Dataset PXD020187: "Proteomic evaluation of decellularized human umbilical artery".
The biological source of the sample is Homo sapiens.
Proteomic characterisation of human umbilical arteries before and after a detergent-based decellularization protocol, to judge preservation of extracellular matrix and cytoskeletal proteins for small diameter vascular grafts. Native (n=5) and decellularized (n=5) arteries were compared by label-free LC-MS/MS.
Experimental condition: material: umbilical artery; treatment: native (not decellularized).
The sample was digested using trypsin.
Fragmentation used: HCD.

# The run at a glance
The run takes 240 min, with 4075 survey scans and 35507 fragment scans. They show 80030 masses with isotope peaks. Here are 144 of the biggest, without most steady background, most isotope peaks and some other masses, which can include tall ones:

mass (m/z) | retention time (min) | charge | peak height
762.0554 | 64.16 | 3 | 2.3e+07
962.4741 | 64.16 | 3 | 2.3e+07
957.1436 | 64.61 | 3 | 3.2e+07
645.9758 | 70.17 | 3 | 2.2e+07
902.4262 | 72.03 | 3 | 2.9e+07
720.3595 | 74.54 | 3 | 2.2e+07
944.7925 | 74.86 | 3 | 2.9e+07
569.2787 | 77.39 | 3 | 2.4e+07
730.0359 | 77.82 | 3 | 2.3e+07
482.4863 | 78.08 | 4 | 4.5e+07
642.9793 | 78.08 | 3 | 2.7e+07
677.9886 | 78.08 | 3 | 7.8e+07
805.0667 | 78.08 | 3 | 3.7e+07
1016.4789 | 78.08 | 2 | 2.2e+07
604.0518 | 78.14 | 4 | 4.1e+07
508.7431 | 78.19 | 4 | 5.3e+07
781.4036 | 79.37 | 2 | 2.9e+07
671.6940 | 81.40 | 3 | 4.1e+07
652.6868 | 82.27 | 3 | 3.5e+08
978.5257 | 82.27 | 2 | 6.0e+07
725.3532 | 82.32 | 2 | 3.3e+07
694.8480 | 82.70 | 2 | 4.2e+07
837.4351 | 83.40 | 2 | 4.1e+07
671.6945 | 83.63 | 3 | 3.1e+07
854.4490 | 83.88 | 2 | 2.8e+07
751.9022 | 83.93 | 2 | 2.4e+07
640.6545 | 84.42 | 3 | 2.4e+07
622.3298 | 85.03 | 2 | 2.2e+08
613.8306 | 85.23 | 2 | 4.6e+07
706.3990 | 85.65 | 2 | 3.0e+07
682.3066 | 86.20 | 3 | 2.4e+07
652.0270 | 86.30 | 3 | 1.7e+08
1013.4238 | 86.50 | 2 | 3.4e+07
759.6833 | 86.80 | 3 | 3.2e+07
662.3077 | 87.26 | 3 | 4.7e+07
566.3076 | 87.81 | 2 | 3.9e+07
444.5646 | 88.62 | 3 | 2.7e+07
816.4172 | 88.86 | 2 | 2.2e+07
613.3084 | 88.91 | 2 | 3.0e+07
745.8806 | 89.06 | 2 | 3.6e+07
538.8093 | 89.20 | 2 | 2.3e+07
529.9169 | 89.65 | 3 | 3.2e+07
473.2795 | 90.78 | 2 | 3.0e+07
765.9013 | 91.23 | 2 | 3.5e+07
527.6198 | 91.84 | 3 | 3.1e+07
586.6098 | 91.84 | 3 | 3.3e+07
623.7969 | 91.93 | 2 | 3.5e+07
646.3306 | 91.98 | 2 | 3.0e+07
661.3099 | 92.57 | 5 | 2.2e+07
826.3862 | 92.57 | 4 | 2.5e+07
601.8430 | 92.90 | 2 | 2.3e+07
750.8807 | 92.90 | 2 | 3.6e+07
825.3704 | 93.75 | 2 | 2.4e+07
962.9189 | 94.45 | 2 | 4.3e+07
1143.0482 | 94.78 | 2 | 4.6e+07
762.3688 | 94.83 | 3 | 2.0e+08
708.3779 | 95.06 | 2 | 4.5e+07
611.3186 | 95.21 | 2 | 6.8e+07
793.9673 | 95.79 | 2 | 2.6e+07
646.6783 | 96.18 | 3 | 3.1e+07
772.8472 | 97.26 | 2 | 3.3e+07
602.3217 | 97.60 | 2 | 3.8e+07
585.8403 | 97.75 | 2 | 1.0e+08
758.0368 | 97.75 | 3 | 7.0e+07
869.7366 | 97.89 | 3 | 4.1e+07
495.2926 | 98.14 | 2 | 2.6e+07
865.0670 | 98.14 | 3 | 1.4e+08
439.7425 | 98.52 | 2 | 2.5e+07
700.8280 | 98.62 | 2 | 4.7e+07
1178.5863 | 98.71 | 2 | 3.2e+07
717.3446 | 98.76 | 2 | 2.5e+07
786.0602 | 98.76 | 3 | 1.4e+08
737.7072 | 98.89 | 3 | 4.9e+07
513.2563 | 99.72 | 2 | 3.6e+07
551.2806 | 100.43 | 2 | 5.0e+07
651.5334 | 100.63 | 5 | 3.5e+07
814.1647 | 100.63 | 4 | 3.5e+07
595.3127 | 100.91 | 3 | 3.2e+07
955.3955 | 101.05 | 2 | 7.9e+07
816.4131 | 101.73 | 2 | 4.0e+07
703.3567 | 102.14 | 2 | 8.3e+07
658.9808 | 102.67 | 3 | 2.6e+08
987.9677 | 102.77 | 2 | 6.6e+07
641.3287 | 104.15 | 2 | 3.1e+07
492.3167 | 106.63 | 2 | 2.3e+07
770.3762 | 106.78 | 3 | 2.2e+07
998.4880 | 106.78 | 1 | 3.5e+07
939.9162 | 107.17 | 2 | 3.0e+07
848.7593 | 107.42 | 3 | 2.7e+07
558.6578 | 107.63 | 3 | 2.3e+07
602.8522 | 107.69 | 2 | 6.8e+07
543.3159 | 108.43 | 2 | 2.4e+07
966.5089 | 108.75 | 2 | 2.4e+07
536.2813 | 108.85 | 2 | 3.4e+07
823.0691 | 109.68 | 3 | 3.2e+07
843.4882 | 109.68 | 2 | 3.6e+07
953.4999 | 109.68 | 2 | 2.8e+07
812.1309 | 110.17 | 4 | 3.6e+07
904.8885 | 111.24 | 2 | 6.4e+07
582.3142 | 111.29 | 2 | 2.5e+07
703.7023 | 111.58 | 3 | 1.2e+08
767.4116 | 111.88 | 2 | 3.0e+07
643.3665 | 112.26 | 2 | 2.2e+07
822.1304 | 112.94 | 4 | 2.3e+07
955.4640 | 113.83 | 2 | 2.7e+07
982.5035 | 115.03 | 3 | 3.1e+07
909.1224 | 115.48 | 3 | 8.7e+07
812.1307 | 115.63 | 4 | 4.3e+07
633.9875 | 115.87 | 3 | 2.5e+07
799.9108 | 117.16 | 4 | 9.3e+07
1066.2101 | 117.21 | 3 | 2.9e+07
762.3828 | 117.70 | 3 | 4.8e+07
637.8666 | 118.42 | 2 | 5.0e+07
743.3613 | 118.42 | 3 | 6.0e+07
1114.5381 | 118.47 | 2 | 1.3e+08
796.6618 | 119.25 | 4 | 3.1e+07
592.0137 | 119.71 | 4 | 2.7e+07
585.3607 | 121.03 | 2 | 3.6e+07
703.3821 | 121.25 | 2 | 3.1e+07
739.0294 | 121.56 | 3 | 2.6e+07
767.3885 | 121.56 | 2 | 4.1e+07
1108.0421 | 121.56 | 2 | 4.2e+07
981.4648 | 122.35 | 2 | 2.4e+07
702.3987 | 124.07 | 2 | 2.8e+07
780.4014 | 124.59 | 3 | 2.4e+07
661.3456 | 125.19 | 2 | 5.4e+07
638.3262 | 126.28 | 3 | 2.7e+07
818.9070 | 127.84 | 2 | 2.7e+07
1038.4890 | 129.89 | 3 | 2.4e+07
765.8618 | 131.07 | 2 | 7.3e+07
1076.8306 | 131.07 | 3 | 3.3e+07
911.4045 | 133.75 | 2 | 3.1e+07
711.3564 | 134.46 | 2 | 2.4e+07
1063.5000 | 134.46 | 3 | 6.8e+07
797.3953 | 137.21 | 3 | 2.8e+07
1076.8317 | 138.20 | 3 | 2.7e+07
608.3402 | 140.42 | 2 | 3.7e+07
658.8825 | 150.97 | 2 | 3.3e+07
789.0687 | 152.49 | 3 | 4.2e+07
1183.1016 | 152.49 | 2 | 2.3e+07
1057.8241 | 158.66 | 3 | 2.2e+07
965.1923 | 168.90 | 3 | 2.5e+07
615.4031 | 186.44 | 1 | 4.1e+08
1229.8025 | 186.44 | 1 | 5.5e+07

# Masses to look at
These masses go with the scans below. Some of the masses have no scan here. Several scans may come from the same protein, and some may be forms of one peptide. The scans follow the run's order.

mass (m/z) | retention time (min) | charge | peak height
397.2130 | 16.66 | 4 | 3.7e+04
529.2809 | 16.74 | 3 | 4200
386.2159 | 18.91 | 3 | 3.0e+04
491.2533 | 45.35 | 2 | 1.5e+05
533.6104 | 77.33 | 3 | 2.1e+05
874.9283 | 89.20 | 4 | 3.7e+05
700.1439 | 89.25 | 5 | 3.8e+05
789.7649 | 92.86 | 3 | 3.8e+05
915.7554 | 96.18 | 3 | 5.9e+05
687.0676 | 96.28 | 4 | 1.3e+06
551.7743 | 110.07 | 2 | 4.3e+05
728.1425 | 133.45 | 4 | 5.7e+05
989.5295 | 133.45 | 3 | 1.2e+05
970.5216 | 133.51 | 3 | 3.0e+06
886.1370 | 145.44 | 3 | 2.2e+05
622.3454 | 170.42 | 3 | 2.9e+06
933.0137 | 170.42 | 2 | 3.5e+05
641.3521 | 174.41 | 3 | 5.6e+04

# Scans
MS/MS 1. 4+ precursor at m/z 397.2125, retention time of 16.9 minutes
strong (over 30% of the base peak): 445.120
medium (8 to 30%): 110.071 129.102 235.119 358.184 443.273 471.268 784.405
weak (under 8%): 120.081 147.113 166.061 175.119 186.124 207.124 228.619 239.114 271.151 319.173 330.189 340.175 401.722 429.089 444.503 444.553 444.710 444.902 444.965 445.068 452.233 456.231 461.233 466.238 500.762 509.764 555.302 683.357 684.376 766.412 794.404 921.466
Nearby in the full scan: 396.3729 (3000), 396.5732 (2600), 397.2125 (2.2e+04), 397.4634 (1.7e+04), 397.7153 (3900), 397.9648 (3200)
Annotated peaks: 175.119 -> y1 | 319.173 -> y3 | 456.231 -> y4 | 228.619 -> y4++ | 555.302 -> y5 | 683.357 -> y6 | 784.405 -> y7 | 921.466 -> y8 | 461.233 -> y8++ | 509.764 -> y9++ | 340.175 -> y9+++ | 271.151 -> b3 | 358.184 -> b4 | 471.268 -> b5 | 401.722 -> b8++ | 452.233 -> y8-H2O++ | 500.762 -> y9-H2O++ | 330.189 -> a4 | 443.273 -> a5 | 466.238 -> internal HTQV | 110.071 -> immonium H
Peptide matches:
1. RGGSLPPHTQVHGSR | secure, 99%
Source protein: Basement membrane-specific heparan sulfate proteoglycan core protein (HSPG2, P98160)

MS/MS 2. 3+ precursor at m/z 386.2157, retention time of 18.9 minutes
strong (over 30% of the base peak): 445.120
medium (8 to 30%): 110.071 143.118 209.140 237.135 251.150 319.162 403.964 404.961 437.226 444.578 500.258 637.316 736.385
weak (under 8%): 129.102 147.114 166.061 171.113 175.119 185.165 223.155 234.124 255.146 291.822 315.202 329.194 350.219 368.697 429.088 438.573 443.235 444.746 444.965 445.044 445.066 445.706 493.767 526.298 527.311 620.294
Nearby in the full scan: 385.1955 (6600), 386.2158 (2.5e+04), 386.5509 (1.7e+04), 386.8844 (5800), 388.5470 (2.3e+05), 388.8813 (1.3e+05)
Annotated peaks: 175.119 -> y1 | 329.194 -> y3 | 443.235 -> y5 | 500.258 -> y6 | 637.316 -> y7 | 319.162 -> y7++ | 736.385 -> y8 | 368.697 -> y8++ | 437.226 -> y9++ | 493.767 -> y10++ | 171.113 -> b2 | 255.146 -> y2-NH3 | 620.294 -> y7-NH3 | 143.118 -> a2 | 350.219 -> internal VLH | 110.071 -> immonium H
Peptide matches:
1. AVLHVHGGGGPR | secure, 99%
Source protein: Basement membrane-specific heparan sulfate proteoglycan core protein (HSPG2, P98160)

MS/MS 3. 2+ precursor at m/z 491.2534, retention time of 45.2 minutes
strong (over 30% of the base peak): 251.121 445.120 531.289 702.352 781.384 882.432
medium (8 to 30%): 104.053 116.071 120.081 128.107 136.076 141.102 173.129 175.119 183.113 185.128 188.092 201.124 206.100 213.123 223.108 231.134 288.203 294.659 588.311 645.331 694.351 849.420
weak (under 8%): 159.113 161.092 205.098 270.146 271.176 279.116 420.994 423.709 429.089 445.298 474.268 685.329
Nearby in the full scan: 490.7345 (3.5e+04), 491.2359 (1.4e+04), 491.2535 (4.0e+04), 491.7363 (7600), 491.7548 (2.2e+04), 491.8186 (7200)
Annotated peaks: 175.119 -> y1 | 288.203 -> y2 | 474.268 -> y4 | 531.289 -> y5 | 694.351 -> y6 | 781.384 -> y7 | 882.432 -> y8 | 201.124 -> b2 | 271.176 -> y2-NH3 | 183.113 -> b2-H2O | 270.146 -> b3-H2O | 173.129 -> a2 | 136.076 -> immonium Y
Peptide matches:
1. VTSYGGELR | secure, 99%
Source protein: Basement membrane-specific heparan sulfate proteoglycan core protein (HSPG2, P98160)

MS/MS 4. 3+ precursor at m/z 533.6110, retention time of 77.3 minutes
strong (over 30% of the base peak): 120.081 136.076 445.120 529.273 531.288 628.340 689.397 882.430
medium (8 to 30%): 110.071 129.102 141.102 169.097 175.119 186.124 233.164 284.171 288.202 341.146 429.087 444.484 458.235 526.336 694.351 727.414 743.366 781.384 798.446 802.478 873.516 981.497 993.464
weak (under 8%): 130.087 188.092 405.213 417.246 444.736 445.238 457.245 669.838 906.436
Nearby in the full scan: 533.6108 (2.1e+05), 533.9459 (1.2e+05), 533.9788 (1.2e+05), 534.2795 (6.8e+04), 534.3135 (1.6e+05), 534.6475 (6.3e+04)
Annotated peaks: 175.119 -> y1 | 288.202 -> y2 | 417.246 -> y3 | 531.288 -> y5 | 694.351 -> y6 | 781.384 -> y7 | 882.430 -> y8 | 981.497 -> y9 | 669.838 -> y12++ | 457.245 -> y4-NH3 | 233.164 -> a2 | 120.081 -> immonium F | 136.076 -> immonium Y
Peptide matches:
1. FLGDK[Carbamidomethyl]VTSYGGELR | uncertain, 50%
2. [Carbamidomethyl]-FLGDKVTSYGGELR | outside chance, 20%
The doubt is over which residue is modified.
Source protein: Basement membrane-specific heparan sulfate proteoglycan core protein (HSPG2, P98160), if the peptide is right

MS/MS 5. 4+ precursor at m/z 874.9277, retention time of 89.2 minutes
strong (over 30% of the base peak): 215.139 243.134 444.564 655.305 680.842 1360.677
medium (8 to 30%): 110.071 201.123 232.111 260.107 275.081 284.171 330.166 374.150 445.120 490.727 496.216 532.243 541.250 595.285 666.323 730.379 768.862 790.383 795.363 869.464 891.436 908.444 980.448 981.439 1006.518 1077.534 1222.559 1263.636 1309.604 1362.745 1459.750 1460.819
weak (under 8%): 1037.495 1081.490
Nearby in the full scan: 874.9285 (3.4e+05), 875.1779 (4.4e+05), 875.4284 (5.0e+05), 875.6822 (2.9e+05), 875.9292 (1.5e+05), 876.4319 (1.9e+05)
Annotated peaks: 284.171 -> y2 | 869.464 -> y7 | 1006.518 -> y8 | 1263.636 -> y11 | 1360.677 -> y12 | 680.842 -> y12++ | 1459.750 -> y13 | 730.379 -> y13++ | 243.134 -> b2 | 908.444 -> b9 | 1037.495 -> b10 | 1222.559 -> b12 | 595.285 -> y10-NH3++ | 215.139 -> a2 | 201.123 -> internal VT | 232.111 -> internal C[Carbamidomethyl]V-CO | 260.107 -> internal C[Carbamidomethyl]V | 275.081 -> internal NC[Carbamidomethyl] | 330.166 -> internal TLD | 374.150 -> internal NC[Carbamidomethyl]V | 496.216 -> internal PSSSH | 110.071 -> immonium H
Peptide matches:
1. IEPSSSHVAEGQTLDLNC[Carbamidomethyl]VVPGQ[Deamidated]AHAQVTWHK | probable, 85%
Source protein: Basement membrane-specific heparan sulfate proteoglycan core protein (HSPG2, P98160)

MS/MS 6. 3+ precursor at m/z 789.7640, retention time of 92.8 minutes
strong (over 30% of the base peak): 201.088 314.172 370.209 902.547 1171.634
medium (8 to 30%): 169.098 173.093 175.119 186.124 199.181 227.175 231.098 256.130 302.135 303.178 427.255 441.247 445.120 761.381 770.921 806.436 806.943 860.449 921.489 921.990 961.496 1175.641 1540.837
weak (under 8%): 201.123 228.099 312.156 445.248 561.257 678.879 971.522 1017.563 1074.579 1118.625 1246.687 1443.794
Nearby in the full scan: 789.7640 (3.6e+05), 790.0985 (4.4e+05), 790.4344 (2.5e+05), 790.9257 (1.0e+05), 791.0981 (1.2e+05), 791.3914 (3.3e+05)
Annotated peaks: 175.119 -> y1 | 303.178 -> y2 | 761.381 -> y6 | 860.449 -> y7 | 961.496 -> y8 | 1074.579 -> y9 | 1171.634 -> y10 | 678.879 -> y11++ | 1443.794 -> y12 | 1540.837 -> y13 | 770.921 -> y13++ | 806.436 -> y14++ | 921.489 -> y16++ | 201.088 -> b2 | 314.172 -> b3 | 427.255 -> b4 | 173.093 -> a2 | 169.098 -> internal AP | 199.181 -> internal LL-CO | 201.123 -> internal VT | 227.175 -> internal LL | 231.098 -> internal TE | 256.130 -> internal APS | 302.135 -> internal TEA | 370.209 -> internal PSK[Carbamidomethyl] | 441.247 -> internal APSK[Carbamidomethyl] | 806.943 -> y14++ M+1 | 921.990 -> y16++ M+1
Peptide matches:
1. AELLVTEAPSK[Carbamidomethyl]PITVTVEEQR | probable, 90%
Source protein: Basement membrane-specific heparan sulfate proteoglycan core protein (HSPG2, P98160)

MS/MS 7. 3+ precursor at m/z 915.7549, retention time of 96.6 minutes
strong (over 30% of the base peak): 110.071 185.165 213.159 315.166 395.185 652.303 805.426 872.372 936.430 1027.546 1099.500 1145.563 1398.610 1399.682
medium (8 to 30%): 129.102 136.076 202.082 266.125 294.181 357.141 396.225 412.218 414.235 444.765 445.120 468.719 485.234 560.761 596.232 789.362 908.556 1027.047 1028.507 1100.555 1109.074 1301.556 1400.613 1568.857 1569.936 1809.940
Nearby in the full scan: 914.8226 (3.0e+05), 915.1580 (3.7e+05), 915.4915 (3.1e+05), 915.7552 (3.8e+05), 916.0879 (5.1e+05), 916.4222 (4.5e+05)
Annotated peaks: 596.232 -> y4 | 872.372 -> y6 | 1099.500 -> y9 | 1301.556 -> y11 | 1398.610 -> y12 | 266.125 -> b2 | 652.303 -> b6 | 789.362 -> b7 | 395.185 -> b7++ | 936.430 -> b8 | 468.719 -> b8++ | 560.761 -> b10++ | 315.166 -> internal SVQ | 412.218 -> internal PSVQ | 110.071 -> immonium H | 136.076 -> immonium Y
Peptide matches:
1. HQGSELHFPSVQPSDAGVYIC[Carbamidomethyl]TC[Carbamidomethyl]R | probable, 90%
Source protein: Basement membrane-specific heparan sulfate proteoglycan core protein (HSPG2, P98160)
Likely co-fragmented peptide: LVNSLYPDGSKPVKVPENPPSMVFK/3 at m/z 914.82, with 213.159 -> b2 | 294.181 -> y2 | 414.235 -> b4 | 805.426 -> y7 | 1145.563 -> y10 | 1568.857 -> y14

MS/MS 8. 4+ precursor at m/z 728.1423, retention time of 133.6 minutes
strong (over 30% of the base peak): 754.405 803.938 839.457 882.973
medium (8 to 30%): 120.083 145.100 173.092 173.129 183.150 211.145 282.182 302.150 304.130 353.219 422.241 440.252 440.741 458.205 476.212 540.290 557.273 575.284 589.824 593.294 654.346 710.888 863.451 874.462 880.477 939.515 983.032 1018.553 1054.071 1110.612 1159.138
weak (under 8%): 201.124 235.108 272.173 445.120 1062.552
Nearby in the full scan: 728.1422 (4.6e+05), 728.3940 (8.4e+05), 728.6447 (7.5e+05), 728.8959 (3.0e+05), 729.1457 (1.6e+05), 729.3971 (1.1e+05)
Annotated peaks: 272.173 -> y2 | 880.477 -> y8 | 440.741 -> y8++ | 540.290 -> y10++ | 589.824 -> y11++ | 654.346 -> y12++ | 710.888 -> y13++ | 754.405 -> y14++ | 803.938 -> y15++ | 839.457 -> y16++ | 882.973 -> y17++ | 939.515 -> y18++ | 983.032 -> y19++ | 1018.553 -> y20++ | 1054.071 -> y21++ | 1110.612 -> y22++ | 1159.138 -> y23++ | 173.092 -> b2 | 593.294 -> b6 | 874.462 -> b9 | 863.451 -> y8-NH3 | 1062.552 -> y10-NH3 | 302.150 -> b3-H2O | 476.212 -> b5-H2O | 575.284 -> b6-H2O | 173.129 -> internal SI-CO | 183.150 -> internal PL-CO | 201.124 -> internal SI | 211.145 -> internal PL | 235.108 -> internal FS | 282.182 -> internal PLA | 353.219 -> internal PLAA | 440.252 -> internal PLAAS | 120.083 -> immonium F
Peptide matches:
1. ATFSSVPLAASISAVSLEVAQPGPSNRPR | secure, 99%
Source protein: Basement membrane-specific heparan sulfate proteoglycan core protein (HSPG2, P98160)

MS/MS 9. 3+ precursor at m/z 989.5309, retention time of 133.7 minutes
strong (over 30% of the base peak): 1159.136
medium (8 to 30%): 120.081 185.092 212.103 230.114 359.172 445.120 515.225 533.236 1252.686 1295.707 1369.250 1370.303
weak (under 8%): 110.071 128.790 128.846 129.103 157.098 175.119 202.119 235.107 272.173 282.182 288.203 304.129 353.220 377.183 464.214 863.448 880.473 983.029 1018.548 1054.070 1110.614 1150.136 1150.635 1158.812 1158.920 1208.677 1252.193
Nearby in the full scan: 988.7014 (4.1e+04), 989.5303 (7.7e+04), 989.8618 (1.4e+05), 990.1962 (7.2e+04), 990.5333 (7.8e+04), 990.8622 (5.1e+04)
Annotated peaks: 175.119 -> y1 | 272.173 -> y2 | 880.473 -> y8 | 983.029 -> y19++ | 1018.548 -> y20++ | 1054.070 -> y21++ | 1110.614 -> y22++ | 1159.136 -> y23++ | 1208.677 -> y24++ | 1252.193 -> y25++ | 1295.707 -> y26++ | 1369.250 -> y27++ | 230.114 -> b2 | 377.183 -> b3 | 464.214 -> b4 | 863.448 -> y8-NH3 | 1150.136 -> y23-H2O++ | 1150.635 -> y23-NH3++ | 212.103 -> b2-H2O | 359.172 -> b3-H2O | 533.236 -> b5-H2O | 202.119 -> a2 | 157.098 -> internal PS-CO | 185.092 -> internal PS | 235.107 -> internal FS | 282.182 -> internal PLA | 353.220 -> internal PLAA | 120.081 -> immonium F | 1252.686 -> y25++ M+1
Peptide matches:
1. [Carbamidomethyl]-ATFSSVPLAASISAVSLEVAQPGPSNRPR | outside chance, 35%
Source protein: Basement membrane-specific heparan sulfate proteoglycan core protein (HSPG2, P98160), if the peptide is right

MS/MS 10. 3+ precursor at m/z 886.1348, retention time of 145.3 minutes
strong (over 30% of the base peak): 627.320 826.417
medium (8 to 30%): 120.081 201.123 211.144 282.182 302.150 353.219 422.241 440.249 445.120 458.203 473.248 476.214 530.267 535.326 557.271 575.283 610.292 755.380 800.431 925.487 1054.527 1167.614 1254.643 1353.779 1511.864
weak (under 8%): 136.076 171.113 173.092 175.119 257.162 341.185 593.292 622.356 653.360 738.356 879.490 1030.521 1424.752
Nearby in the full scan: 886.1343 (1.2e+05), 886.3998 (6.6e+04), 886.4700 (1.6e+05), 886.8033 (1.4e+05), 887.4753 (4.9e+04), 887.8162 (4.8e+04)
Relative to scan 8, this peptide measures about 253.16 Da lighter. Recurring here: that scan's b2 and b6. Moved by the same mass: that scan's y8 to 627.320 (y6 here).
Annotated peaks: 175.119 -> y1 | 473.248 -> y4 | 530.267 -> y5 | 627.320 -> y6 | 755.380 -> y7 | 826.417 -> y8 | 925.487 -> y9 | 1054.527 -> y10 | 1167.614 -> y11 | 1254.643 -> y12 | 1424.752 -> y14 | 173.092 -> b2 | 593.292 -> b6 | 610.292 -> y6-NH3 | 738.356 -> y7-NH3 | 302.150 -> b3-H2O | 476.214 -> b5-H2O | 575.283 -> b6-H2O | 171.113 -> internal AV | 201.123 -> internal SI | 211.144 -> internal PL | 282.182 -> internal PLA | 353.219 -> internal PLAA | 440.249 -> internal PLAAS | 120.081 -> immonium F
Peptide matches:
1. ATFSSVPLAASISAVSLEVAQPGPSNR | secure, 99%
Source protein: Basement membrane-specific heparan sulfate proteoglycan core protein (HSPG2, P98160)

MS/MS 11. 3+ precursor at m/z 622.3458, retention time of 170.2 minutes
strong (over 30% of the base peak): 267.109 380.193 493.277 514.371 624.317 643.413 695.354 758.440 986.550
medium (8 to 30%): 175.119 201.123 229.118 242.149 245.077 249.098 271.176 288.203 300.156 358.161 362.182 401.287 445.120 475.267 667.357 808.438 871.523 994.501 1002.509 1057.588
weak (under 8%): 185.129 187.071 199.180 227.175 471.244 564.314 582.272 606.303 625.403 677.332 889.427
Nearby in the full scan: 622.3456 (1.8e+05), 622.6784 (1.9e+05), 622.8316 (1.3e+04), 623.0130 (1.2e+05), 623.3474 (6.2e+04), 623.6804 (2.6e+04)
Annotated peaks: 175.119 -> y1 | 288.203 -> y2 | 401.287 -> y3 | 514.371 -> y4 | 643.413 -> y5 | 758.440 -> y6 | 871.523 -> y7 | 986.550 -> y8 | 1057.588 -> y9 | 267.109 -> b2 | 380.193 -> b3 | 493.277 -> b4 | 624.317 -> b5 | 695.354 -> b6 | 808.438 -> b7 | 994.501 -> b9 | 271.176 -> y2-NH3 | 625.403 -> y5-H2O | 249.098 -> b2-H2O | 362.182 -> b3-H2O | 475.267 -> b4-H2O | 606.303 -> b5-H2O | 667.357 -> a6 | 185.129 -> internal AL | 187.071 -> internal AD | 199.180 -> internal LL-CO | 201.123 -> internal DL-CO | 227.175 -> internal LL | 229.118 -> internal DL | 245.077 -> internal DE | 300.156 -> internal LAD | 358.161 -> internal LDE | 471.244 -> internal LDEL
Peptide matches:
1. EHLLMALADLDELLIR | secure, 99%
Source protein: Basement membrane-specific heparan sulfate proteoglycan core protein (HSPG2, P98160)

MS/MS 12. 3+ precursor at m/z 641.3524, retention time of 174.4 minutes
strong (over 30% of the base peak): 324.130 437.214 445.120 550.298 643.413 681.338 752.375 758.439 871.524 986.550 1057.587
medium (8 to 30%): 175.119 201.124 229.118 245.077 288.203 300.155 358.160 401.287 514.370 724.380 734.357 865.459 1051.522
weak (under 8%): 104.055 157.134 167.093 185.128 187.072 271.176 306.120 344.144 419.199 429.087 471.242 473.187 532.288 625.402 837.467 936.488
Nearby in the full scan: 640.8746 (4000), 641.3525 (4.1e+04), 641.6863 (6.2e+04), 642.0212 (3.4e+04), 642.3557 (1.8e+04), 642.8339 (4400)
Relative to scan 11, the neutral mass is about 57.02 Da heavier. The peaks in common include that scan's y2, y3, y4, y5, y6, y7, y8 and y9. Shifted by that mass: scan 11's b2 to 324.130, b3 to 437.214, b4 to 550.298, b5 to 681.338, b6 to 752.375.
Annotated peaks: 175.119 -> y1 | 288.203 -> y2 | 401.287 -> y3 | 514.370 -> y4 | 643.413 -> y5 | 758.439 -> y6 | 871.524 -> y7 | 986.550 -> y8 | 1057.587 -> y9 | 187.072 -> b1 | 324.130 -> b2 | 437.214 -> b3 | 550.298 -> b4 | 681.338 -> b5 | 752.375 -> b6 | 865.459 -> b7 | 936.488 -> b8 | 1051.522 -> b9 | 271.176 -> y2-NH3 | 625.402 -> y5-H2O | 306.120 -> b2-H2O | 419.199 -> b3-H2O | 532.288 -> b4-H2O | 734.357 -> b6-H2O | 724.380 -> a6 | 837.467 -> a7 | 157.134 -> internal AL-CO | 185.128 -> internal AL | 201.124 -> internal DL-CO | 229.118 -> internal DL | 245.077 -> internal DE | 300.155 -> internal LAD | 344.144 -> internal DLD | 358.160 -> internal LDE | 471.242 -> internal LDEL | 473.187 -> internal DLDE | 104.055 -> immonium M
Peptide matches:
1. [Carbamidomethyl]-EHLLMALADLDELLIR | favoured, 80%
2. EH[Carbamidomethyl]LLMALADLDELLIR | outside chance, 10%
The doubt is over which residue is modified.
Source protein: Basement membrane-specific heparan sulfate proteoglycan core protein (HSPG2, P98160)

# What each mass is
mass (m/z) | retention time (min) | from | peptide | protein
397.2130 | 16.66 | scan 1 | RGGSLPPHTQVHGSR | HSPG2
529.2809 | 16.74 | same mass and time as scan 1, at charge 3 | RGGSLPPHTQVHGSR | HSPG2
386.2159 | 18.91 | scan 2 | AVLHVHGGGGPR | HSPG2
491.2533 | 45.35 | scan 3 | VTSYGGELR | HSPG2
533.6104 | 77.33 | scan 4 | FLGDK[Carbamidomethyl]VTSYGGELR (only a guess) | HSPG2, if the peptide is right
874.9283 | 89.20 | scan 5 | IEPSSSHVAEGQTLDLNC[Carbamidomethyl]VVPGQ[Deamidated]AHAQVTWHK | HSPG2
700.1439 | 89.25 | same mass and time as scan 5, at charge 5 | IEPSSSHVAEGQTLDLNC[Carbamidomethyl]VVPGQ[Deamidated]AHAQVTWHK | HSPG2
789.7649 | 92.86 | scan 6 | AELLVTEAPSK[Carbamidomethyl]PITVTVEEQR | HSPG2
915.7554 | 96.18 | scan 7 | HQGSELHFPSVQPSDAGVYIC[Carbamidomethyl]TC[Carbamidomethyl]R | HSPG2
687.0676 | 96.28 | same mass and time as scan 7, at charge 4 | HQGSELHFPSVQPSDAGVYIC[Carbamidomethyl]TC[Carbamidomethyl]R | HSPG2
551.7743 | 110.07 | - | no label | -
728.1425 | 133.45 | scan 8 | ATFSSVPLAASISAVSLEVAQPGPSNRPR | HSPG2
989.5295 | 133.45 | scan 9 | [Carbamidomethyl]-ATFSSVPLAASISAVSLEVAQPGPSNRPR (only a guess) | HSPG2, if the peptide is right
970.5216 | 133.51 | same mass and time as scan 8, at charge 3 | ATFSSVPLAASISAVSLEVAQPGPSNRPR | HSPG2
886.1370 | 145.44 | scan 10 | ATFSSVPLAASISAVSLEVAQPGPSNR | HSPG2
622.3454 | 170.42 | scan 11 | EHLLMALADLDELLIR | HSPG2
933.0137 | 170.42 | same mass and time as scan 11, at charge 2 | EHLLMALADLDELLIR | HSPG2
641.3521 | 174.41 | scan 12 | [Carbamidomethyl]-EHLLMALADLDELLIR (site uncertain) | HSPG2

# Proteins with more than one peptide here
- Scans 1, 2, 3, 5, 6, 7, 8, 10, 11 and 12: 9 peptides of Basement membrane-specific heparan sulfate proteoglycan core protein (HSPG2, P98160). These scans cover residues 1002-1010, 1479-1523, 1726-1749, 1759-1779, 1946-1957, 2087-2101 and 2156-2187 of its 4391 residues. Scans 4 and 9 may belong here too.